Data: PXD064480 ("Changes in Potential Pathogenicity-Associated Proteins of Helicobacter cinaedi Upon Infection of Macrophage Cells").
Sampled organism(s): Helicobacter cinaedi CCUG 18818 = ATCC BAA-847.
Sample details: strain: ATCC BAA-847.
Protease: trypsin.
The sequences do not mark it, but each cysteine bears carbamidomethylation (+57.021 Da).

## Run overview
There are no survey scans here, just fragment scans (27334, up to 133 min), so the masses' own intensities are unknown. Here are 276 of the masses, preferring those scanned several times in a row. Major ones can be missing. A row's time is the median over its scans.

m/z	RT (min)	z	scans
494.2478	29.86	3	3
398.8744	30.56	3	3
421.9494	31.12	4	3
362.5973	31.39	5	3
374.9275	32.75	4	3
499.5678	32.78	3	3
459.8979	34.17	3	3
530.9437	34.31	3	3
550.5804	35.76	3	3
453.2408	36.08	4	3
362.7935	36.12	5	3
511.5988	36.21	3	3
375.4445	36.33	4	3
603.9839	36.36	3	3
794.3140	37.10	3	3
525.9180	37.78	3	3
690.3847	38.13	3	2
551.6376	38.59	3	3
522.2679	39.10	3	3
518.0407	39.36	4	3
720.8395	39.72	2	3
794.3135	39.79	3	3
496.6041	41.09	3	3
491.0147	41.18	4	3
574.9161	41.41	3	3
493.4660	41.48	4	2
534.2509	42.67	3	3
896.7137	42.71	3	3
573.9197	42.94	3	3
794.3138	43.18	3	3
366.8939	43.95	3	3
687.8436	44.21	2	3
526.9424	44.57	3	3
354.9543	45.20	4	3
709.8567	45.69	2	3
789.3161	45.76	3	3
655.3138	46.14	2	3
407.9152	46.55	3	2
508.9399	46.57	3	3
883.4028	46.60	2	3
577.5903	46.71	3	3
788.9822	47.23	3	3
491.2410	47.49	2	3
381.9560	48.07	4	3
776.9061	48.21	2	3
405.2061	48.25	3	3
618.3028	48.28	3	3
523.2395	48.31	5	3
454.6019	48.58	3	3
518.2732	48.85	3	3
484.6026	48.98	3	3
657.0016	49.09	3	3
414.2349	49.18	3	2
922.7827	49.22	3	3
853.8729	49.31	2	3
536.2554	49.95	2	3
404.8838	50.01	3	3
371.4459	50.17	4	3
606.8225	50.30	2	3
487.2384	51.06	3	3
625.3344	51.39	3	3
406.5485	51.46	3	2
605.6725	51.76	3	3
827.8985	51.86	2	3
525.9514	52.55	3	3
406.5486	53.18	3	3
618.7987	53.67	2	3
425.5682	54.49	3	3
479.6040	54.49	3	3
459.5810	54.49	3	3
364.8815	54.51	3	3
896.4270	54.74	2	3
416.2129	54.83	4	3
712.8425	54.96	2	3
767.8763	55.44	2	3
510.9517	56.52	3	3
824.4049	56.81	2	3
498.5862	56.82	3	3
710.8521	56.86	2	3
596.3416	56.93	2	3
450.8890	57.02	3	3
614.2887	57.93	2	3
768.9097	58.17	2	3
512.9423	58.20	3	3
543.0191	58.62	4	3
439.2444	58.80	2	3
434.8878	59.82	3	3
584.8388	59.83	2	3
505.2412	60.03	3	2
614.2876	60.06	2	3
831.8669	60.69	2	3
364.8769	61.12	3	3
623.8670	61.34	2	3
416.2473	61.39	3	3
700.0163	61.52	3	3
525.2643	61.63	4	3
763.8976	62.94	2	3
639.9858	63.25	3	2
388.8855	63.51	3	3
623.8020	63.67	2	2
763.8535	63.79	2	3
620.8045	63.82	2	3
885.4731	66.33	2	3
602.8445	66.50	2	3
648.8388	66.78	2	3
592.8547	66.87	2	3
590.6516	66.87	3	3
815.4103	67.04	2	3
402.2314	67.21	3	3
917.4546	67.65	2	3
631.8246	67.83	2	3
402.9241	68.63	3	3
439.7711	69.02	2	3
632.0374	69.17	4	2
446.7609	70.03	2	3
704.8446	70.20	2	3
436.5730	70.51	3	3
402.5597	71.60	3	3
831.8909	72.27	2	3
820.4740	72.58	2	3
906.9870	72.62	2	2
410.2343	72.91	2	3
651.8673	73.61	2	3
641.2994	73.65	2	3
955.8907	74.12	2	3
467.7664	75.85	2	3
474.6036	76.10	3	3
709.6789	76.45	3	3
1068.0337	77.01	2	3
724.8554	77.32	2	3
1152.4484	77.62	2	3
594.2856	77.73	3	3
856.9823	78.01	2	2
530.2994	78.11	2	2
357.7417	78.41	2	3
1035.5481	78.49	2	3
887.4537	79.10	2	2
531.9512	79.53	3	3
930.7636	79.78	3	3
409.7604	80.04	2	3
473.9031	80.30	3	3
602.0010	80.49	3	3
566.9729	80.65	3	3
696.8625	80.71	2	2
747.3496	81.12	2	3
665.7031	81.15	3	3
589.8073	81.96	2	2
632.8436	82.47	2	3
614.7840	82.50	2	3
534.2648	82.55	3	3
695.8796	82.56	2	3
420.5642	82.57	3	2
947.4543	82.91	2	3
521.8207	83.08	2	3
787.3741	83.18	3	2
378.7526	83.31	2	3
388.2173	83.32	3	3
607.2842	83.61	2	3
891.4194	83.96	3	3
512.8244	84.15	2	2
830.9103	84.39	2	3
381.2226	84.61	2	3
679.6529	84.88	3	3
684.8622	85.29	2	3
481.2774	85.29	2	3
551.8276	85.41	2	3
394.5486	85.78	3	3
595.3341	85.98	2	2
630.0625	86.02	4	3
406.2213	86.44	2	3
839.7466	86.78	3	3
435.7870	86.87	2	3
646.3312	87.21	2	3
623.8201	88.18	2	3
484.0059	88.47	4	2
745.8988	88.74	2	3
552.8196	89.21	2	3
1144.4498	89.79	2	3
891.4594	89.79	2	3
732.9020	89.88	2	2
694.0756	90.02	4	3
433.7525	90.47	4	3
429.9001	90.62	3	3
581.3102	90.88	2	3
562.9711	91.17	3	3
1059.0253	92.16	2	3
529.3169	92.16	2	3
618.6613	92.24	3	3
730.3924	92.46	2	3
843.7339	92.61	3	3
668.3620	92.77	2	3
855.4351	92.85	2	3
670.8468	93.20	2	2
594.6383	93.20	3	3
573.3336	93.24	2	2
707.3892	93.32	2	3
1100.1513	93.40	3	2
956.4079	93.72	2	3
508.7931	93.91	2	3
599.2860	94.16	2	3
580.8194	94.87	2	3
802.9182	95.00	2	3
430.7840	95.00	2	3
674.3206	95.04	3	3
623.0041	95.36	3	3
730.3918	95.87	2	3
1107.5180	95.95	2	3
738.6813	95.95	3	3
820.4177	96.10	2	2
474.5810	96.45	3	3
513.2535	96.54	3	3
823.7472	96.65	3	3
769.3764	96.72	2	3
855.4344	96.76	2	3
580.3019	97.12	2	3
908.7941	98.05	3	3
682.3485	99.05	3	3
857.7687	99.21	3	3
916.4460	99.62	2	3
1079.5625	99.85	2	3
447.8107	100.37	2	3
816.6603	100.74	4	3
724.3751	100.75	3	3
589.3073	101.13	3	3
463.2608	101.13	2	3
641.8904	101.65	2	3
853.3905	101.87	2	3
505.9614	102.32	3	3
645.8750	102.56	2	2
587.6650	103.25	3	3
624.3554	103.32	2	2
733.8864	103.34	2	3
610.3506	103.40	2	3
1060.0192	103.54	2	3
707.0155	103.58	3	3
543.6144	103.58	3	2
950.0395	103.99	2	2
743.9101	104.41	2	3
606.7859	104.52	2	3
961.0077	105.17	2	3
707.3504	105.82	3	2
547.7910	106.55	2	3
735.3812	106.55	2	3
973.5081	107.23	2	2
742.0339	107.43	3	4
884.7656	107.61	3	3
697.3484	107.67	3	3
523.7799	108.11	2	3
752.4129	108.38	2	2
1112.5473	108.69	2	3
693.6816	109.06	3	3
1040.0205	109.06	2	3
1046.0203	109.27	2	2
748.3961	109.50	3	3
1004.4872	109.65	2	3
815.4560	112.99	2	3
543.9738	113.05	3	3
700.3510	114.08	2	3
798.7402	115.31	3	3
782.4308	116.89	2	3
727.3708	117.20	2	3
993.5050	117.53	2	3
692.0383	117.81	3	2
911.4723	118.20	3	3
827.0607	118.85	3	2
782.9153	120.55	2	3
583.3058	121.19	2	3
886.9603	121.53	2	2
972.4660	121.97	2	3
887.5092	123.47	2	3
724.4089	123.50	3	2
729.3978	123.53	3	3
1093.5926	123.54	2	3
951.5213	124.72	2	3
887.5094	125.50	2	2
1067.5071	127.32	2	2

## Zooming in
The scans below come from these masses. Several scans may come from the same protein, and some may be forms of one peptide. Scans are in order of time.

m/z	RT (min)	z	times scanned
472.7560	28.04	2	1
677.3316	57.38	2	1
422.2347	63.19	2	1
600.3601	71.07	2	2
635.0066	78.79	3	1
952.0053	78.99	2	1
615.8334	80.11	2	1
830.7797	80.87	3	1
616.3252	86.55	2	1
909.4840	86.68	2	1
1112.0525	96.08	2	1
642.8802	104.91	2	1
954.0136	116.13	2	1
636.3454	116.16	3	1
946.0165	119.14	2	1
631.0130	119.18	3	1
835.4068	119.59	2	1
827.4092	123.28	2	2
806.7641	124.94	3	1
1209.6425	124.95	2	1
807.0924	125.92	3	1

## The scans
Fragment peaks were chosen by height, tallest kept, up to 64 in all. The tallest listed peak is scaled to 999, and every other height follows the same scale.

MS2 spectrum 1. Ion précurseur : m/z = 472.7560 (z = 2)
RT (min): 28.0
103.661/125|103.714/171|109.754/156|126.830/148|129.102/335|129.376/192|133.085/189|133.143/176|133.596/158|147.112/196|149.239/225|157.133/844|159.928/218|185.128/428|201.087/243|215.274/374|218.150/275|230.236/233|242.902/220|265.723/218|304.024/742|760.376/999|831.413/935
Ranking:
1. LAEENAVAK	very strong
Marked peaks: y1 +K = 147.112, y2 +A = 218.150, y7 = 760.376, y8 +A = 831.413, b2 +LA = 185.128, y1-18 = 129.102, a2 = 157.133, int. AE = 201.087

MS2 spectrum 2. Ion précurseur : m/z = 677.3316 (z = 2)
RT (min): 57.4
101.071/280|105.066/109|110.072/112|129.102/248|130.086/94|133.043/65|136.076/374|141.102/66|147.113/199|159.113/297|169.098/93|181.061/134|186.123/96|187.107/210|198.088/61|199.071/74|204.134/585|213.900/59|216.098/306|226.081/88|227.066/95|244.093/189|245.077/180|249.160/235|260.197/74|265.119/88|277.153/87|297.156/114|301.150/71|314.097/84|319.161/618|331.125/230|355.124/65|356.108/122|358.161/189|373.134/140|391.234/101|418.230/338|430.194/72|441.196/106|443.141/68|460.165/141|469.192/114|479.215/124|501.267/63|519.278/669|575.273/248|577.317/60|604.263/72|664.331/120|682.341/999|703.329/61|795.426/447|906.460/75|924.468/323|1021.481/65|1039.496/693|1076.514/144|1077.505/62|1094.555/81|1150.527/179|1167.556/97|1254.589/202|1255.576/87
Ranking:
1. VSQDEIYTVDGK	very strong
Marked peaks: y1 +K = 147.113, y2 +G = 204.134, y3 +D = 319.161, y4 +V = 418.230, y5 +T = 519.278, y6 +Y = 682.341, y7 +I = 795.426, y8 +E = 924.468, y9 +D = 1039.496, y10 +Q = 1167.556, y11 +S = 1254.589, b2 +VS = 187.107, b4 +QD = 430.194, b10 = 1150.527, y1-18 = 129.102, y1-17 = 130.086, y2-18 = 186.123, y3-18 = 301.150, y5-18 = 501.267, y6-18 = 664.331, y8-18 = 906.460, y9-18 = 1021.481, y10-18(2+) = 575.273, b2-18 = 169.098, b3-18 = 297.156, a2 = 159.113, int. SQ-18 = 198.088, int. SQ = 216.098, int. DE-18 = 227.066, int. QD = 244.093, int. DE = 245.077, int. IY-28 = 249.160, int. YT = 265.119, int. IY = 277.153, int. SQD = 331.125, int. QDE-18 = 355.124, int. DEI = 358.161, int. QDE = 373.134, int. SQDE = 460.165, int. YTVD = 479.215, Q immonium = 101.071, Y immonium = 136.076

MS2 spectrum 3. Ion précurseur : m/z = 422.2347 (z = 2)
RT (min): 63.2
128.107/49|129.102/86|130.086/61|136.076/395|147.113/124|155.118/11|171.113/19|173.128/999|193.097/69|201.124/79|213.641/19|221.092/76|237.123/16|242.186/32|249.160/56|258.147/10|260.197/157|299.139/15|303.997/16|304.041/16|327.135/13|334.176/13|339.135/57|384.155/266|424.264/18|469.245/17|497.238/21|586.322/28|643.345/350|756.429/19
Ranking:
1. SLGYYLK	very strong
Marked peaks: y1 +K = 147.113, y2 +L = 260.197, y4 +YY = 586.322, y5 +G = 643.345, y6 +L = 756.429, b2 +SL = 201.124, b3 +G = 258.147, y1-18 = 129.102, y1-17 = 130.086, y2-18 = 242.186, a2 = 173.128, int. LG = 171.113, int. GY-28 = 193.097, int. GY = 221.092, int. YY-28 = 299.139, int. YY = 327.135, int. LGY = 334.176, int. GYY = 384.155, int. LGYY = 497.238, Y immonium = 136.076

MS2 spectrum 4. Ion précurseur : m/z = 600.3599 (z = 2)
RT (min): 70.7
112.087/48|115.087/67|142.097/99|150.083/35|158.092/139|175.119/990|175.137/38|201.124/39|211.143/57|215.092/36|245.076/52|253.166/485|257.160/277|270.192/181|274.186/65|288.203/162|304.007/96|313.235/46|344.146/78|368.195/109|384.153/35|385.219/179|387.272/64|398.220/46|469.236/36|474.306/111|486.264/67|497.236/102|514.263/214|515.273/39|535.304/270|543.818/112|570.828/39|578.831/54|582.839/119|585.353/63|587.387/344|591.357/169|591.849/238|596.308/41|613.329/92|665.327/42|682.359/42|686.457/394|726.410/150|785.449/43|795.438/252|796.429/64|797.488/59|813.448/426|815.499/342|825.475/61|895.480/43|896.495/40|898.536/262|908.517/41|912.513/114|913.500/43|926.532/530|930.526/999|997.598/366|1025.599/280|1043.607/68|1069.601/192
Ranking:
1. LRDEVLSIVR	very strong
Marked peaks: y1 +R = 175.119, y2 +V = 274.186, y3 +I = 387.272, y4 +S = 474.306, y5 +L = 587.387, y6 +V = 686.457, y7 +E = 815.499, y8 +D = 930.526, y9(2+) +R = 543.818, b2 +LR = 270.192, b3 +D = 385.219, b4 +E = 514.263, b5 +V = 613.329, b6 +L = 726.410, b7 +S = 813.448, b8 +I = 926.532, b9 +V = 1025.599, y1-17 = 158.092, y2-17 = 257.160, y7-18 = 797.488, y8-18 = 912.513, y8-17 = 913.500, y9-17 = 1069.601, y9-17(2+) = 535.304, b2-17 = 253.166, b3-17 = 368.195, b4-17 = 497.236, b5-17 = 596.308, b7-18 = 795.438, b7-18(2+) = 398.220, b8-18 = 908.517, a4 = 486.264, a7 = 785.449, a8 = 898.536, a9 = 997.598, precursor-18(2+) = 591.357, precursor-17(2+) = 591.849, int. LS = 201.124, int. DE = 245.076, int. DEV = 344.146, R-17 immonium = 112.087

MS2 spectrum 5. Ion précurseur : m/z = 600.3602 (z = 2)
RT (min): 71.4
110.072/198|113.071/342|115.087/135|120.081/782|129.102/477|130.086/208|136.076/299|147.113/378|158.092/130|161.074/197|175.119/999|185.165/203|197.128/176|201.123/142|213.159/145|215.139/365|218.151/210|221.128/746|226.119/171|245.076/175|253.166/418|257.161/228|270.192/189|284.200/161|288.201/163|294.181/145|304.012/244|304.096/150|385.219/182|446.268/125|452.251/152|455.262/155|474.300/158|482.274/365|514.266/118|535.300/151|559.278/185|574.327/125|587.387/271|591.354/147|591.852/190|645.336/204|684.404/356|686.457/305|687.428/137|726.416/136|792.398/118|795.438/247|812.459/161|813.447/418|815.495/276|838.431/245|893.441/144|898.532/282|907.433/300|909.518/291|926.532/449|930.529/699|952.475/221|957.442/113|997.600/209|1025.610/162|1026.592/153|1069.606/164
The same precursor as scan 4. Shared peaks include scan 4's b8, b9, y1, y4, y5, y6, y7 and y8.
Ranking:
1. LRDEVLSIVR	very strong
Marked peaks: y1 +R = 175.119, y4 +SIV = 474.300, y5 +L = 587.387, y6 +V = 686.457, y7 +E = 815.495, y8 +D = 930.529, b2 +LR = 270.192, b3 +D = 385.219, b4 +E = 514.266, b6 +VL = 726.416, b7 +S = 813.447, b8 +I = 926.532, b9 +V = 1025.610, y1-17 = 158.092, y2-17 = 257.161, y9-17 = 1069.606, y9-17(2+) = 535.300, b2-17 = 253.166, b7-18 = 795.438, b8-17(2+) = 455.262, a8 = 898.532, a9 = 997.600, precursor-18(2+) = 591.354, precursor-17(2+) = 591.852

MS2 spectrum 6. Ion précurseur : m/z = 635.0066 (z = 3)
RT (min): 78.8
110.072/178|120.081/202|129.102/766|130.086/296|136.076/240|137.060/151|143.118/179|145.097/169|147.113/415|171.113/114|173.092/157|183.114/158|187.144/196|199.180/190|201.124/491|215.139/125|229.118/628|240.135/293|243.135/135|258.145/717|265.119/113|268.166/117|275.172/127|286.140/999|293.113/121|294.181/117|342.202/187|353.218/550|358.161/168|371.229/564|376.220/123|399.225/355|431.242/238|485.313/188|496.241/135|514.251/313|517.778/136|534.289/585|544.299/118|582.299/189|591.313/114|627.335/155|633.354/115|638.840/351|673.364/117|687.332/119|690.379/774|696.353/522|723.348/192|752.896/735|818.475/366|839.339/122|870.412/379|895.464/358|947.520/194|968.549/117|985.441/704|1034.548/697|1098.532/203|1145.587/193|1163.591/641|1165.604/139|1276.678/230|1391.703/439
Ranking:
1. LN[Deamidated]GIIDIESEKGVGTTQK	very strong
Marked peaks: y1 +K = 147.113, y2 +Q = 275.172, y3 +T = 376.220, y5 +GT = 534.289, y6 +V = 633.354, y7 +G = 690.379, y8 +K = 818.475, y9 +E = 947.520, y10 +S = 1034.548, y10(2+) = 517.778, y11 +E = 1163.591, y11(2+) = 582.299, y12 +I = 1276.678, y12(2+) = 638.840, y13 +D = 1391.703, y13(2+) = 696.353, y14(2+) +I = 752.896, y17(2+) +N[Deamidated]GI = 895.464, b2 +LN[Deamidated] = 229.118, b3 +G = 286.140, b4 +I = 399.225, b6 +ID = 627.335, y1-18 = 129.102, y1-17 = 130.086, y11-18 = 1145.587, a2 = 201.124, a3 = 258.145, a4 = 371.229, int. GI-28 = 143.118, int. GI = 171.113, int. IE-28 = 215.139, int. IE = 243.135, int. IID = 342.202, int. DIE = 358.161

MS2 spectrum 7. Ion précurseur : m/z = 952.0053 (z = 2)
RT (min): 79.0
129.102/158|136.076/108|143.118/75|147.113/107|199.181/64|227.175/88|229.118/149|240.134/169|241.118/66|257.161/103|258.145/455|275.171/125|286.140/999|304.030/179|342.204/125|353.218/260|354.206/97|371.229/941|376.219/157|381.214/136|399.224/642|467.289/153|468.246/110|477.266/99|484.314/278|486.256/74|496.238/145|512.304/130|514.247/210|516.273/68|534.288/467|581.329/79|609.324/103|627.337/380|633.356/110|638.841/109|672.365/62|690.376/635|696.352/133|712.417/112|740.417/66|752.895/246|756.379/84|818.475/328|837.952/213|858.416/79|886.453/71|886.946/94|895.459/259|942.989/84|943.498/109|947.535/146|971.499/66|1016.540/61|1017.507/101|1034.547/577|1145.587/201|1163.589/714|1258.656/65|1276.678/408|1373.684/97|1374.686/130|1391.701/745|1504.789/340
The same neutral mass as scan 6, in a different charge state and at about the same time. Recurring here: that scan's y10, y11, y12, y12(2+), y13, y13(2+), y14(2+) and y17(2+).
Ranking:
1. LN[Deamidated]GIIDIESEKGVGTTQK	very strong
Marked peaks: y1 +K = 147.113, y2 +Q = 275.171, y3 +T = 376.219, y4 +T = 477.266, y5 +G = 534.288, y6 +V = 633.356, y7 +G = 690.376, y8 +K = 818.475, y10 +SE = 1034.547, y11 +E = 1163.589, y12 +I = 1276.678, y12(2+) = 638.841, y13 +D = 1391.701, y13(2+) = 696.352, y14 +I = 1504.789, y14(2+) = 752.895, y16(2+) +GI = 837.952, y17(2+) +N[Deamidated] = 895.459, b2 +LN[Deamidated] = 229.118, b3 +G = 286.140, b4 +I = 399.224, b5 +I = 512.304, b6 +D = 627.337, b7 +I = 740.417, y1-18 = 129.102, y2-18 = 257.161, y5-18 = 516.273, y7-18 = 672.365, y10-18 = 1016.540, y11-18 = 1145.587, y12-18 = 1258.656, y13-18 = 1373.684, y13-17 = 1374.686, y17-18(2+) = 886.453, y17-17(2+) = 886.946, b4-18 = 381.214, b6-18 = 609.324, a3 = 258.145, a4 = 371.229, a5 = 484.314, precursor-17(2+) = 943.498, int. II-28 = 199.181, int. II = 227.175, int. IID = 342.204

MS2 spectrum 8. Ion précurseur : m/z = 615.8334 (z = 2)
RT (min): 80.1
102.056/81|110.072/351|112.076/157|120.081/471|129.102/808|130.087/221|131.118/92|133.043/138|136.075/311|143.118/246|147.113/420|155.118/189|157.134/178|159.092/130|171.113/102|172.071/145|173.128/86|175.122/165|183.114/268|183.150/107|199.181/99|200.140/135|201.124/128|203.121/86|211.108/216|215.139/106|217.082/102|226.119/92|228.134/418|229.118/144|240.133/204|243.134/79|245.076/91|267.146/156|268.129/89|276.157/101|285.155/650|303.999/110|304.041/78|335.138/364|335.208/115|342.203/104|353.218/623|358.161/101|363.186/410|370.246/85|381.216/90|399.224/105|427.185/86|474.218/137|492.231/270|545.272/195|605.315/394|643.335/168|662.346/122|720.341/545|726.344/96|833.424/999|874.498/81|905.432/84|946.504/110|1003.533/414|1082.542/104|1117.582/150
Ranking:
1. LNGIIDIESEK	very strong
Marked peaks: y1 +K = 147.113, y2 +E = 276.157, y3 +S = 363.186, y4 +E = 492.231, y5 +I = 605.315, y6 +D = 720.341, y7 +I = 833.424, y8 +I = 946.504, y9 +G = 1003.533, y10 +N = 1117.582, b2 +LN = 228.134, b3 +G = 285.155, y1-18 = 129.102, y1-17 = 130.087, y4-18 = 474.218, b2-17 = 211.108, b3-18 = 267.146, b3-17 = 268.129, b4-17 = 381.216, a2 = 200.140, int. GI-28 = 143.118, int. GI = 171.113, int. NG = 172.071, int. ID-28 = 201.124, int. IE-28 = 215.139, int. ES = 217.082, int. ID = 229.118, int. IE = 243.134, int. IID = 342.203, int. DIE = 358.161, int. GIID = 399.224, E immonium = 102.056

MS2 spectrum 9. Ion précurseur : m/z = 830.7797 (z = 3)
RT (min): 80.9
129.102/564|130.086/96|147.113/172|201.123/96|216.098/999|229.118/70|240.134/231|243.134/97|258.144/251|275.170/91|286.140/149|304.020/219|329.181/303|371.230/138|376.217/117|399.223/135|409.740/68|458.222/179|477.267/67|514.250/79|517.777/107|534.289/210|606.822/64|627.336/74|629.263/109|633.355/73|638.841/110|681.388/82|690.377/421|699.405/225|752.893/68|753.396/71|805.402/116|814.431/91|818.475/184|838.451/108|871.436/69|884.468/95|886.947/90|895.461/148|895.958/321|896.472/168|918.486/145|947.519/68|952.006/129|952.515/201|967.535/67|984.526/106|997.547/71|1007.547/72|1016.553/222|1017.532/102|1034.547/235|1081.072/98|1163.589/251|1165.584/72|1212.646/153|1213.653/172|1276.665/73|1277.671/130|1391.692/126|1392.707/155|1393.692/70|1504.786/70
Ranking:
1. TNIEKLN[Deamidated]GIIDIESEKGVGTTQK via the M+2 peak	strong
Marked peaks: y1 +K = 147.113, y2 +Q = 275.170, y3 +T = 376.217, y4 +T = 477.267, y5 +G = 534.289, y6 +V = 633.355, y7 +G = 690.377, y8 +K = 818.475, y8(2+) = 409.740, y9 +E = 947.519, y10 +S = 1034.547, y10(2+) = 517.777, y11 +E = 1163.589, y12 +I = 1276.665, y12(2+) = 638.841, y13 +D = 1391.692, y14 +I = 1504.786, y14(2+) = 752.893, y17(2+) +N[Deamidated]GI = 895.461, y18(2+) +L = 952.006, b2 +TN = 216.098, b3 +I = 329.181, b4 +E = 458.222, b6 +KL = 699.405, b7 +N[Deamidated] = 814.431, b9 +GI = 984.526, b11 +ID = 1212.646, b11(2+) = 606.822, y1-18 = 129.102, y1-17 = 130.086, y2-17 = 258.144, y10-17 = 1017.532, y17-17(2+) = 886.947, y19-17(2+) = 1007.547, b6-18 = 681.388, int. LN[Deamidated]-28 = 201.123, int. LN[Deamidated] = 229.118, int. IE = 243.134, int. LN[Deamidated]G = 286.140, int. IEK = 371.230, int. LN[Deamidated]GI = 399.223, y14(2+)+i = 753.396, y17(2+)+i = 895.958, y18(2+)+i = 952.515, b11+i = 1213.653, y12+i = 1277.671, y13+i = 1392.707

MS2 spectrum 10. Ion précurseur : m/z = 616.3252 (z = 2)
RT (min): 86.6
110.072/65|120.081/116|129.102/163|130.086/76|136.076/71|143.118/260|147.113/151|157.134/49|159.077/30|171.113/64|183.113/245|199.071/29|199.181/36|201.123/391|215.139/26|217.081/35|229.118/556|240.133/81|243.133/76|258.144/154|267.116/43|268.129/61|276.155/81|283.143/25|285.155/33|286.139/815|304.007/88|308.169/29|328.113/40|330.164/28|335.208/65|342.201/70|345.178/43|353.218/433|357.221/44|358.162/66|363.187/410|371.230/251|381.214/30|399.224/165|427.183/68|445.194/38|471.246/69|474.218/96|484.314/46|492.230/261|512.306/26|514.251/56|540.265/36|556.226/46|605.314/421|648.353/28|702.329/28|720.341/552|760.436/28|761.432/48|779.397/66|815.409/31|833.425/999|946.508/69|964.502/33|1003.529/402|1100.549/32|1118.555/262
Compared with scan 8, this peptide measures about 0.98 Da heavier. Recurring here: scan 8's y2, y3, y4, y5, y6, y7, y8 and y9. Shifted by that mass: that scan's b2 to 229.118, b3 to 286.139, y10 to 1118.555.
Ranking:
1. LN[Deamidated]GIIDIESEK	very strong
Marked peaks: y1 +K = 147.113, y2 +E = 276.155, y3 +S = 363.187, y4 +E = 492.230, y5 +I = 605.314, y6 +D = 720.341, y7 +I = 833.425, y8 +I = 946.508, y9 +G = 1003.529, y10 +N[Deamidated] = 1118.555, b2 +LN[Deamidated] = 229.118, b3 +G = 286.139, b4 +I = 399.224, b5 +I = 512.306, y1-18 = 129.102, y1-17 = 130.086, y3-18 = 345.178, y4-18 = 474.218, y6-18 = 702.329, y7-18 = 815.409, y10-18 = 1100.549, b3-18 = 268.129, b4-18 = 381.214, a2 = 201.123, a3 = 258.144, a4 = 371.230, a5 = 484.314, int. GI-28 = 143.118, int. GI = 171.113, int. ES-18 = 199.071, int. IE-28 = 215.139, int. ES = 217.081, int. IE = 243.133, int. IES = 330.164, int. IID = 342.201, int. DIE = 358.162, int. DIES = 445.194, int. IDIE = 471.246

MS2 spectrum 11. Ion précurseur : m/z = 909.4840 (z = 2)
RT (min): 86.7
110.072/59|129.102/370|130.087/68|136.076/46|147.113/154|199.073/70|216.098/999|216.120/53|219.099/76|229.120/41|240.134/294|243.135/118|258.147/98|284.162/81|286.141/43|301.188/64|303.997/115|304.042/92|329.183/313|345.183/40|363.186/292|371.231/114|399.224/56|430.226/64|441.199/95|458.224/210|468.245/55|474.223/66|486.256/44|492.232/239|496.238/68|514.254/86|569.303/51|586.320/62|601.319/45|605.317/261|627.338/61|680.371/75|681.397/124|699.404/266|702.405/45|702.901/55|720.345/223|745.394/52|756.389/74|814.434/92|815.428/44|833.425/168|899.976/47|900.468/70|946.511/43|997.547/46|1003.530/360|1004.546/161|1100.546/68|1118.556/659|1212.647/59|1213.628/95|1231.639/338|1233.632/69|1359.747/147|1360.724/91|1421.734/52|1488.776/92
Ranking:
1. TNIEKLN[Deamidated]GIIDIESEK via the M+1 peak	strong
Marked peaks: y1 +K = 147.113, y3 +SE = 363.186, y4 +E = 492.232, y5 +I = 605.317, y6 +D = 720.345, y7 +I = 833.425, y8 +I = 946.511, y9 +G = 1003.530, y10 +N[Deamidated] = 1118.556, y11 +L = 1231.639, y12 +K = 1359.747, y12(2+) = 680.371, y13 +E = 1488.776, b2 +TN = 216.098, b3 +I = 329.183, b4 +E = 458.224, b5 +K = 586.320, b6 +L = 699.404, b7 +N[Deamidated] = 814.434, b11 = 1212.647, y1-18 = 129.102, y1-17 = 130.087, y2-18 = 258.147, y4-18 = 474.223, y10-18 = 1100.546, y11-18 = 1213.628, b2-17 = 199.073, b4-17 = 441.199, b6-18 = 681.397, a3 = 301.188, a4 = 430.226, precursor-18(2+) = 899.976, precursor-17(2+) = 900.468, int. LN[Deamidated] = 229.120, int. IE = 243.135, int. LN[Deamidated]G = 286.141, int. IEK = 371.231, int. LN[Deamidated]GI = 399.224, int. EKLN[Deamidated] = 486.256

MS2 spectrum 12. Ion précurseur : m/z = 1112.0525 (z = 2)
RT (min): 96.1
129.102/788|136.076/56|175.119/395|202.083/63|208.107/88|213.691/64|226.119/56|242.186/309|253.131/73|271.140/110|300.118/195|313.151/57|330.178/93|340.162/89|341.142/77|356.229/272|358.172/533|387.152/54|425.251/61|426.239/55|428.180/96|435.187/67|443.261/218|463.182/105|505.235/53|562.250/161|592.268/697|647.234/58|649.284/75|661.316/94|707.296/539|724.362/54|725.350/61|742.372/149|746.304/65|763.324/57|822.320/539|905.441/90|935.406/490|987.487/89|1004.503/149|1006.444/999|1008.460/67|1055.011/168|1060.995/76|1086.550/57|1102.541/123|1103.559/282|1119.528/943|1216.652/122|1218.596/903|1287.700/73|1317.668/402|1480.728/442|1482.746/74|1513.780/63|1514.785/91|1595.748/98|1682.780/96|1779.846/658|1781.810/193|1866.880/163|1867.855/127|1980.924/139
Ranking:
1. IKNSPSDYVVLAIDDSNTDR via the M+1 peak	very strong
Marked peaks: y1 +R = 175.119, y4 +NTD = 505.235, y5 +S = 592.268, y6 +D = 707.296, y7 +D = 822.320, y8 +I = 935.406, y9 +A = 1006.444, y10 +L = 1119.528, y11 +V = 1218.596, y12 +V = 1317.668, y13 +Y = 1480.728, y14 +D = 1595.748, y15 +S = 1682.780, y16 +P = 1779.846, y17 +S = 1866.880, y18 +N = 1980.924, y19(2+) +K = 1055.011, b2 +IK = 242.186, b3 +N = 356.229, b4 +S = 443.261, b7 +PSD = 742.372, b8 +Y = 905.441, b9 +V = 1004.503, b10 +V = 1103.559, b11 +L = 1216.652, b12 +A = 1287.700, b4-18 = 425.251, b4-17 = 426.239, b7-18 = 724.362, b7-17 = 725.350, b9-17 = 987.487, b10-17 = 1086.550, precursor-18(2+) = 1102.541, int. NS = 202.083, int. PSD = 300.118, int. KNS = 330.178, int. SPSD = 387.152, int. PSDY = 463.182, int. PSDYV = 562.250, int. PSDYVV = 661.316, Y immonium = 136.076

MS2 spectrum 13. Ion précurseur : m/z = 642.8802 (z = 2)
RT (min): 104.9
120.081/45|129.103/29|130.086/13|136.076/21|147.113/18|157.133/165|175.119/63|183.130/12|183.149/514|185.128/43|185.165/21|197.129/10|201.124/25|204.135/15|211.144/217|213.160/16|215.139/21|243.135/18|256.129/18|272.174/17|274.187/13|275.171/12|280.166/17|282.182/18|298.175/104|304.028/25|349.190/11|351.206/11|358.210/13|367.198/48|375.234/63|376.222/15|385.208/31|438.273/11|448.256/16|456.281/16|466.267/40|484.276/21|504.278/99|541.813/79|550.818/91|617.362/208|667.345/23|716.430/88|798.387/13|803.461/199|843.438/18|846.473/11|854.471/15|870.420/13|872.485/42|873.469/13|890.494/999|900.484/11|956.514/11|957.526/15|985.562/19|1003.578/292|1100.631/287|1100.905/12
Ranking:
1. AIPLSSVIETVR	very strong
Marked peaks: y1 +R = 175.119, y2 +V = 274.187, y3 +T = 375.234, y4 +E = 504.278, y5 +I = 617.362, y6 +V = 716.430, y7 +S = 803.461, y8 +S = 890.494, y9 +L = 1003.578, y10 +P = 1100.631, y10(2+) = 550.818, b2 +AI = 185.128, b3 +P = 282.182, y3-17 = 358.210, y8-18 = 872.485, y8-17 = 873.469, y9-18 = 985.562, y10-18(2+) = 541.813, a2 = 157.133, int. IP-28 = 183.149, int. VI-28 = 185.165, int. LS = 201.124, int. IP = 211.144, int. VI = 213.160, int. IE-28 = 215.139, int. IE = 243.135, int. PLS-18 = 280.166, int. PLS = 298.175, int. PLSS = 385.208, int. PLSSV = 484.276

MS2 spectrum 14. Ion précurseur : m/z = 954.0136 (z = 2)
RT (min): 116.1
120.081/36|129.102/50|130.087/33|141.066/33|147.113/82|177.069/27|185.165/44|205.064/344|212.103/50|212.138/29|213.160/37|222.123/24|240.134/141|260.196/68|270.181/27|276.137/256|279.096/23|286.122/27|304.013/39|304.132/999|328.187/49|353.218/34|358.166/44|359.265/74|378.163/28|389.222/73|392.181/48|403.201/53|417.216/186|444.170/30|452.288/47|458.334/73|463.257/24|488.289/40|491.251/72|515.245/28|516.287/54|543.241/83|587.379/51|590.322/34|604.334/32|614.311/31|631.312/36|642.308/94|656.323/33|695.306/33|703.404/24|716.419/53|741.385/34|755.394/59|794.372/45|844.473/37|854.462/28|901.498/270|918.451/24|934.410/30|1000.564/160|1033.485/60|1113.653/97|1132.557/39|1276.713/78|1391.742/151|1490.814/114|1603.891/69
Ranking:
1. M[Oxidation]GVIVDYLVGQEEVVIK	very strong
Marked peaks: y1 +K = 147.113, y2 +I = 260.196, y3 +V = 359.265, y4 +V = 458.334, y5 +E = 587.379, y6 +E = 716.419, y7 +Q = 844.473, y8 +G = 901.498, y9 +V = 1000.564, y10 +L = 1113.653, y11 +Y = 1276.713, y12 +D = 1391.742, y13 +V = 1490.814, y14 +I = 1603.891, b2 +M[Oxidation]G = 205.064, b3 +V = 304.132, b4 +I = 417.216, b5 +V = 516.287, b6 +D = 631.312, b7 +Y = 794.372, y1-18 = 129.102, y1-17 = 130.087, b2-64 = 141.066, b3-64 = 240.134, b3-18 = 286.122, b4-64 = 353.218, b5-64 = 452.288, a2 = 177.069, a3 = 276.137, a4 = 389.222, a5 = 488.289, int. VI-28 = 185.165, int. VI = 213.160, int. GVI = 270.181, int. DY = 279.096, int. IVD = 328.187, int. VDY = 378.163, int. DYL = 392.181, int. GQEE = 444.170, int. IVDY = 491.251

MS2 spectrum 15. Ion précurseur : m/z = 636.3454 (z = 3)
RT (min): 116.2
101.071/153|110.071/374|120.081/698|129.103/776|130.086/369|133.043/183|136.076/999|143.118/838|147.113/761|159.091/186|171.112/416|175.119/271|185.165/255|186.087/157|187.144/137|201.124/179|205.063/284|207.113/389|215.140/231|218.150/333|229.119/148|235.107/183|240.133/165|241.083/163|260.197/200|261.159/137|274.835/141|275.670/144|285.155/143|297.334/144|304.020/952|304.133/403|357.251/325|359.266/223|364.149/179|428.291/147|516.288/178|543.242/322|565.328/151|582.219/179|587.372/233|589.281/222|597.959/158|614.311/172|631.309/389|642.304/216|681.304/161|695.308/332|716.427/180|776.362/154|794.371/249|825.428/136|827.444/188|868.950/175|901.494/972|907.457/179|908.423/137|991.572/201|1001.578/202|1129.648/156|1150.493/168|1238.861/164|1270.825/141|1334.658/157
Same neutral mass as scan 14, at another charge and at about the same time. Shared peaks include that scan's b6, b7, y1, y2, y3, y5, y6 and y8.
Ranking:
1. M[Oxidation]GVIVDYLVGQEEVVIK	very strong
Marked peaks: y1 +K = 147.113, y2 +I = 260.197, y3 +V = 359.266, y5 +EV = 587.372, y6 +E = 716.427, y8 +GQ = 901.494, b2 +M[Oxidation]G = 205.063, b3 +V = 304.133, b5 +IV = 516.288, b6 +D = 631.309, b7 +Y = 794.371, b8 +L = 907.457, y1-18 = 129.103, y1-17 = 130.086, y7-17 = 827.444, b3-64 = 240.133, b7-18 = 776.362, int. VGQ = 285.155, Q immonium = 101.071, Y immonium = 136.076

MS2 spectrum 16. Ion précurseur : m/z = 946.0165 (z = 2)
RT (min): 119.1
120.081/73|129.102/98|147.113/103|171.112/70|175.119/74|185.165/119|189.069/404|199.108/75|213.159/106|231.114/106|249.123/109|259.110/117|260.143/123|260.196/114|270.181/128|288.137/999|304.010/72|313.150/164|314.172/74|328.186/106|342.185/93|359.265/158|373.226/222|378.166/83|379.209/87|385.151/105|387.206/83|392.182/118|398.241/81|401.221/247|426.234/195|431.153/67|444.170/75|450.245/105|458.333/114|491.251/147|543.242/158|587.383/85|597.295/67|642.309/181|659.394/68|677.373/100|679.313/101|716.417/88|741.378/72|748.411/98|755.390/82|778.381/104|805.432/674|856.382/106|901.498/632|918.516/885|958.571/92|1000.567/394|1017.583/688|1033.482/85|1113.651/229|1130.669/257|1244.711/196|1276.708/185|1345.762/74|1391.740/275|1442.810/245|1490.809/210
Relative to scan 14, this peptide measures about 15.99 Da lighter. Recurring here: scan 14's y4, y6, y8, y9, y10, y11, y12 and y13. Shifted by that mass: scan 14's b2 to 189.069, b3 to 288.137, b4 to 401.221, b7 to 778.381.
Ranking:
1. MGVIVDYLVGQEEVVIK	very strong
Marked peaks: y1 +K = 147.113, y2 +I = 260.196, y3 +V = 359.265, y4 +V = 458.333, y6 +EE = 716.417, y8 +GQ = 901.498, y9 +V = 1000.567, y10 +L = 1113.651, y11 +Y = 1276.708, y12 +D = 1391.740, y13 +V = 1490.809, b2 +MG = 189.069, b3 +V = 288.137, b4 +I = 401.221, b7 +VDY = 778.381, y1-18 = 129.102, a3 = 260.143, a4 = 373.226, int. GVI = 270.181, int. IVD = 328.186, int. VDY = 378.166, int. DYL = 392.182, int. LVGQ = 398.241, int. GQEE = 444.170, int. IVDY = 491.251
Further peaks fit a co-eluting peptide: EFGDPTNLVLGANIAGFR/2 at m/z 945.99, with y1 = 175.119, y3 = 379.209, y4 = 450.245, y6 = 677.373, y7 = 748.411, y8 = 805.432, y9 = 918.516, y10 = 1017.583, y11 = 1130.669, y12 = 1244.711, y13 = 1345.762, y14 = 1442.810

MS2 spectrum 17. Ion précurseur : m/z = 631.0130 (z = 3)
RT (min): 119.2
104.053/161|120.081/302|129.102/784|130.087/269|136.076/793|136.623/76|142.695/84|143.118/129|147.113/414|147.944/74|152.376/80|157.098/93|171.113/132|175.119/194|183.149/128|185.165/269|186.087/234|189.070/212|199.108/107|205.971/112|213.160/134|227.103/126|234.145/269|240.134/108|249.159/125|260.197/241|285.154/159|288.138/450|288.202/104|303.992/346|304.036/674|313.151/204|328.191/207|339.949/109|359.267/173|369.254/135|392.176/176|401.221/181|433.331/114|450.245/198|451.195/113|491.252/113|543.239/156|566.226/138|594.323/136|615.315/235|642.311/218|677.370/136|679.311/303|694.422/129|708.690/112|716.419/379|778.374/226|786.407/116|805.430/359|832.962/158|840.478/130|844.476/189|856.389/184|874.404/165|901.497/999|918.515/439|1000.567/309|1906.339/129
Same neutral mass as scan 16, in a different charge state and at about the same time. Shared peaks include that scan's b4, b7, y1, y2, y3, y6, y8 and y9.
Ranking:
1. MGVIVDYLVGQEEVVIK	very strong
Marked peaks: y1 +K = 147.113, y2 +I = 260.197, y3 +V = 359.267, y6 +EEV = 716.419, y7 +Q = 844.476, y8 +G = 901.497, y9 +V = 1000.567, b2 +MG = 189.070, b3 +V = 288.138, b4 +I = 401.221, b6 +VD = 615.315, b7 +Y = 778.374, y1-18 = 129.102, y1-17 = 130.087, int. VGQ = 285.154, int. IVDY = 491.252, M immonium = 104.053, Y immonium = 136.076
Further peaks fit a co-eluting peptide: EFGDPTNLVLGANIAGFR/3 at m/z 631.00, with y1 = 175.119, y4 = 450.245, y6 = 677.370, y8 = 805.430, y9 = 918.515

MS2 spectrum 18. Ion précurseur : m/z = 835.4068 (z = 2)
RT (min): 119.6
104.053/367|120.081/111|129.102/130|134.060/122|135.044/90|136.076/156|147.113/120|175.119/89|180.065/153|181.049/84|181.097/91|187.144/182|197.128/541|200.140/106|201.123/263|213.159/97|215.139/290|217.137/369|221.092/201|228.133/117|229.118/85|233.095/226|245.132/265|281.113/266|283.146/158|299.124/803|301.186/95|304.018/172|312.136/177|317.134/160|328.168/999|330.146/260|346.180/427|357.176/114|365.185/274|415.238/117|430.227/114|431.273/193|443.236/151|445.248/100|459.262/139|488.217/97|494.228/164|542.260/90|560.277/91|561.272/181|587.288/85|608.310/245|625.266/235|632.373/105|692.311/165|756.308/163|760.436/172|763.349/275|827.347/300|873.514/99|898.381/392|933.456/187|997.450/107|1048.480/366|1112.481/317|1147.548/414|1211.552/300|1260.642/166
Ranking:
1. ITMIVDVAAMMEM[Oxidation]AK	very strong
Marked peaks: y1 +K = 147.113, y3 +M[Oxidation]A = 365.185, y4 +E = 494.228, y5 +M = 625.266, y6 +M = 756.308, y7 +A = 827.347, y8 +A = 898.381, y9 +V = 997.450, y10 +D = 1112.481, y11 +V = 1211.552, b2 +IT = 215.139, b3 +M = 346.180, b4 +I = 459.262, y1-18 = 129.102, y2-18 = 200.140, y2-17 = 201.123, y3-64 = 301.186, y4-64 = 430.227, y5-64 = 561.272, y6-64 = 692.311, y7-64 = 763.349, y9-64 = 933.456, y10-64 = 1048.480, y11-64 = 1147.548, b2-18 = 197.128, b3-18 = 328.168, a2 = 187.144, int. IV = 213.159, int. MI-28 = 217.137, int. TM = 233.095, int. MI = 245.132, int. DVAA = 357.176, int. TMIV = 445.248, M immonium = 104.053

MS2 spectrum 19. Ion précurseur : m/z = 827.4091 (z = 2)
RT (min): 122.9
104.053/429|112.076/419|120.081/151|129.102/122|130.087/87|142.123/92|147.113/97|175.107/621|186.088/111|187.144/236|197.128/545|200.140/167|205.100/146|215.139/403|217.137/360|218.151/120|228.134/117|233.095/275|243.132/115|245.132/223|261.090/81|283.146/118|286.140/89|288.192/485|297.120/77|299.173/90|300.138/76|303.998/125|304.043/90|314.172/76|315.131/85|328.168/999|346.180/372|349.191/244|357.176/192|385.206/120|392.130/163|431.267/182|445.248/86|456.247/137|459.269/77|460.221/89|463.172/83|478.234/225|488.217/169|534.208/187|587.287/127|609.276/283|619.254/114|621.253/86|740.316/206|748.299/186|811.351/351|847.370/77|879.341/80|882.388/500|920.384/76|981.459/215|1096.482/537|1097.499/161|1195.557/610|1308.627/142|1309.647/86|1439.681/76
Against scan 18, this peptide measures about 16.00 Da lighter. Recurring here: that scan's b2, b3, b4 and y1. Shifted by that mass: scan 18's y3 to 349.191, y4 to 478.234, y5 to 609.276, y6 to 740.316, y7 to 811.351.
Ranking:
1. ITMIVDVAAMMEMAK	very strong
Marked peaks: y1 +K = 147.113, y2 +A = 218.151, y3 +M = 349.191, y4 +E = 478.234, y5 +M = 609.276, y6 +M = 740.316, y7 +A = 811.351, y8 +A = 882.388, y9 +V = 981.459, y10 +D = 1096.482, y11 +V = 1195.557, y12 +I = 1308.627, y13 +M = 1439.681, b2 +IT = 215.139, b3 +M = 346.180, b4 +I = 459.269, y1-18 = 129.102, y1-17 = 130.087, y2-18 = 200.140, y4-18 = 460.221, b2-18 = 197.128, b3-18 = 328.168, a2 = 187.144, a4 = 431.267, int. TM-28 = 205.100, int. MI-28 = 217.137, int. TM = 233.095, int. MI = 245.132, int. ME = 261.090, int. DVA = 286.140, int. VDV = 314.172, int. DVAA = 357.176, int. VDVA = 385.206, int. MME = 392.130, int. TMIV = 445.248, int. AMME = 463.172, M immonium = 104.053

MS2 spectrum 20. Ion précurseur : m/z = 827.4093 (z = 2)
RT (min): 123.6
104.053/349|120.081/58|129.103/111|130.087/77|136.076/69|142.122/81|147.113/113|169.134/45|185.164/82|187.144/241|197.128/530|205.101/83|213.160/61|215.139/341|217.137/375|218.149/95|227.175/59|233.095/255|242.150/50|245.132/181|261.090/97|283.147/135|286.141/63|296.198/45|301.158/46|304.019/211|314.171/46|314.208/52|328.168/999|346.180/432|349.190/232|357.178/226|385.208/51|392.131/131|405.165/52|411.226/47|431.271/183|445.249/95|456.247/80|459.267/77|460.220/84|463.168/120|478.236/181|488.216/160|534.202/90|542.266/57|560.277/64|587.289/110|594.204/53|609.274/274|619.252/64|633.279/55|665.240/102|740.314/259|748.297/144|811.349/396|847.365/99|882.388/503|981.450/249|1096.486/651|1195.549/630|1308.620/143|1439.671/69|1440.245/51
Same precursor as scan 19. Shared peaks include scan 19's y6, y7, y8, y9, y10, y11, y12 and y13.
Ranking:
1. ITMIVDVAAMMEMAK	very strong
Marked peaks: y1 +K = 147.113, y2 +A = 218.149, y3 +M = 349.190, y4 +E = 478.236, y5 +M = 609.274, y6 +M = 740.314, y7 +A = 811.349, y8 +A = 882.388, y9 +V = 981.450, y10 +D = 1096.486, y11 +V = 1195.549, y12 +I = 1308.620, y13 +M = 1439.671, b2 +IT = 215.139, b3 +M = 346.180, b4 +I = 459.267, y1-18 = 129.103, y1-17 = 130.087, y4-18 = 460.220, b2-18 = 197.128, b3-18 = 328.168, a2 = 187.144, a4 = 431.271, int. IV-28 = 185.164, int. TM-28 = 205.101, int. IV = 213.160, int. MI-28 = 217.137, int. TM = 233.095, int. VAA = 242.150, int. MI = 245.132, int. ME = 261.090, int. DVA = 286.141, int. VDV = 314.171, int. DVAA = 357.178, int. VDVA = 385.208, int. MME = 392.131, int. AAMM = 405.165, int. TMIV = 445.249, int. AMME = 463.168, M immonium = 104.053

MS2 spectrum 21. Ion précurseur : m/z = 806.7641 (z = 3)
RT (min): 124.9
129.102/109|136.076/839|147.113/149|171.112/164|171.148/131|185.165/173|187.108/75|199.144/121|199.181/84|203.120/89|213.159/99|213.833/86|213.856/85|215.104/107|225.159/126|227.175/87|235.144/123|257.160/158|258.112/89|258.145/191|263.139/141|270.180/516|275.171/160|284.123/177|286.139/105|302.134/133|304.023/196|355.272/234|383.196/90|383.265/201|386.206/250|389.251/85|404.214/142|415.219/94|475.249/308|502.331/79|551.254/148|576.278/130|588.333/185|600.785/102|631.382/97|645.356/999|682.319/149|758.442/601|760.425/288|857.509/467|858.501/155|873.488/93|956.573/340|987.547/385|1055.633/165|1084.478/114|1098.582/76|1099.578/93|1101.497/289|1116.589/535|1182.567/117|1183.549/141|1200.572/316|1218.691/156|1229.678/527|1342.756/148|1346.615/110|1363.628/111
Ranking:
1. VDSVLENTNEVYVVVIGLAEQK	very strong
Marked peaks: y1 +K = 147.113, y2 +Q = 275.171, y3 +E = 404.214, y4 +A = 475.249, y5 +L = 588.333, y6 +G = 645.356, y7 +I = 758.442, y8 +V = 857.509, y9 +V = 956.573, y10 +V = 1055.633, y11 +Y = 1218.691, b2 +VD = 215.104, b3 +S = 302.134, b10 = 1101.497, b11 +V = 1200.572, b12 +Y = 1363.628, y1-18 = 129.102, y2-18 = 257.160, y2-17 = 258.145, y3-18 = 386.206, b3-18 = 284.123, b4-18 = 383.196, b10-17 = 1084.478, b11-18 = 1182.567, b11-17 = 1183.549, b12-17 = 1346.615, a2 = 187.108, int. VV-28 = 171.148, int. VL-28 = 185.165, int. VV = 199.144, int. VL = 213.159, int. VY-28 = 235.144, int. VY = 263.139, int. DSVL = 415.219, Y immonium = 136.076
Further peaks fit a co-eluting peptide: IGVIIENLEEILTR/2 at m/z 806.47, with b2 = 171.112, b3 = 270.180, b4 = 383.265, y3 = 389.251, y4 = 502.331, y8 = 987.547, y9 = 1116.589, y10 = 1229.678, y11 = 1342.756

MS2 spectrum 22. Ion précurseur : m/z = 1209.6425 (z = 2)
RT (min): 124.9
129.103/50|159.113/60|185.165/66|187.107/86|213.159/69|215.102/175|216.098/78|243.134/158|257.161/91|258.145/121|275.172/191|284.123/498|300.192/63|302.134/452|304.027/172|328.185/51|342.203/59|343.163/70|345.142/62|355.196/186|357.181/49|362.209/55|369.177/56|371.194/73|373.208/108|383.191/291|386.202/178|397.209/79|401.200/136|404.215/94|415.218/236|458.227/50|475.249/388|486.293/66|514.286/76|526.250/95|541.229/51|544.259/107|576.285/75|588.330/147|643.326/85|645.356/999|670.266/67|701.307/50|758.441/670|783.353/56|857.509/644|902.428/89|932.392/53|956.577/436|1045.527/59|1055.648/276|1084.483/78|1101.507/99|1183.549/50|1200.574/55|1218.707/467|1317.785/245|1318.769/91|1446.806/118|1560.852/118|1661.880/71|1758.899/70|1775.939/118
The same neutral mass as scan 21, in a different charge state and at about the same time. Shared peaks include scan 21's y4, y5, y6, y7, y8, y9, y10 and y11.
Ranking:
1. VDSVLENTNEVYVVVIGLAEQK	very strong
Marked peaks: y2 +QK = 275.172, y3 +E = 404.215, y4 +A = 475.249, y5 +L = 588.330, y6 +G = 645.356, y7 +I = 758.441, y8 +V = 857.509, y9 +V = 956.577, y10 +V = 1055.648, y11 +Y = 1218.707, y12 +V = 1317.785, y13 +E = 1446.806, y14 +N = 1560.852, y16 +NT = 1775.939, b2 +VD = 215.102, b3 +S = 302.134, b4 +V = 401.200, b5 +L = 514.286, b6 +E = 643.326, b10 = 1101.507, b11 +V = 1200.574, y1-18 = 129.103, y2-18 = 257.161, y2-17 = 258.145, y3-18 = 386.202, y4-17 = 458.227, y16-17 = 1758.899, b3-18 = 284.123, b4-18 = 383.191, b10-17 = 1084.483, b11-17 = 1183.549, a2 = 187.107, a4 = 373.208, a5 = 486.293, int. VL-28 = 185.165, int. VL = 213.159, int. NT = 216.098, int. LE = 243.134, int. SVL = 300.192, int. VLE = 342.203, int. NEV = 343.163, int. ENT = 345.142, int. VYV = 362.209, int. GLAE = 371.194, int. DSVL = 415.218

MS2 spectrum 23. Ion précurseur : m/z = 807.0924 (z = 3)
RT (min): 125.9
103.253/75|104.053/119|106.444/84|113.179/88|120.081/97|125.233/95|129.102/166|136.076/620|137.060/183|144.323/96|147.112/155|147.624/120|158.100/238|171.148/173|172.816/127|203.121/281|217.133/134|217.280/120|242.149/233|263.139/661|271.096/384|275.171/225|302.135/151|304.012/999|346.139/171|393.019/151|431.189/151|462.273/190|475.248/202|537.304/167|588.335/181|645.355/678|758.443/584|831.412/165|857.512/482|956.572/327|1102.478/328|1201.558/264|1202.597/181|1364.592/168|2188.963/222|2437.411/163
Ranking:
1. VDSVLEN[Deamidated]TNEVYVVVIGLAEQK	weak
2. VDSVLENTN[Deamidated]EVYVVVIGLAEQK	weak
Marked peaks under the best match: y1 +K = 147.112, y2 +Q = 275.171, y4 +AE = 475.248, y5 +L = 588.335, y6 +G = 645.355, y7 +I = 758.443, y8 +V = 857.512, y9 +V = 956.572, b3 +VDS = 302.135, b10 = 1102.478, b11 +V = 1201.558, y1-18 = 129.102, int. GLA = 242.149, int. VY = 263.139, Y immonium = 136.076

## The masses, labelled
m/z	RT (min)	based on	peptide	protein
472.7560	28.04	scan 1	LAEENAVAK	cheA
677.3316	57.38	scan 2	VSQDEIYTVDGK	cheA
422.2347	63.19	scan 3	SLGYYLK	cheA
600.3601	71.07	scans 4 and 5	LRDEVLSIVR	cheA
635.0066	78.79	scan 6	LN[Deamidated]GIIDIESEKGVGTTQK	cheA
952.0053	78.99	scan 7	LN[Deamidated]GIIDIESEKGVGTTQK	cheA
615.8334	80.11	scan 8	LNGIIDIESEK	cheA
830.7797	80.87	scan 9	TNIEKLN[Deamidated]GIIDIESEKGVGTTQK via the M+2 peak	cheA
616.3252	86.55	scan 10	LN[Deamidated]GIIDIESEK	cheA
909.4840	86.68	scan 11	TNIEKLN[Deamidated]GIIDIESEK via the M+1 peak	cheA
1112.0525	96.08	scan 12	IKNSPSDYVVLAIDDSNTDR via the M+1 peak	cheA
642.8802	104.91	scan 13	AIPLSSVIETVR	cheA
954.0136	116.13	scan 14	M[Oxidation]GVIVDYLVGQEEVVIK	cheA
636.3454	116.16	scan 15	M[Oxidation]GVIVDYLVGQEEVVIK	cheA
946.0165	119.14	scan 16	MGVIVDYLVGQEEVVIK	cheA
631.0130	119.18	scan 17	MGVIVDYLVGQEEVVIK	cheA
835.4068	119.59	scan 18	ITMIVDVAAMMEM[Oxidation]AK	cheA
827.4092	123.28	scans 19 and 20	ITMIVDVAAMMEMAK	cheA
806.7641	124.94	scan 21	VDSVLENTNEVYVVVIGLAEQK	cheA
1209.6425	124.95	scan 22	VDSVLENTNEVYVVVIGLAEQK	cheA
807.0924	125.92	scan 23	VDSVLEN[Deamidated]TNEVYVVVIGLAEQK (uncertain)	cheA

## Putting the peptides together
- Scans 1, 2, 3, 4, 5, 6, 7, 8, 9, 10, 11, 12, 13, 14, 15, 16, 17, 18, 19, 20, 21, 22 and 23: 13 peptides of histidine kinase (cheA, A0AAI8QHY6). These scans cover residues 475-497, 520-543, 548-557, 564-609, 625-639 and 648-676 of its 790 residues.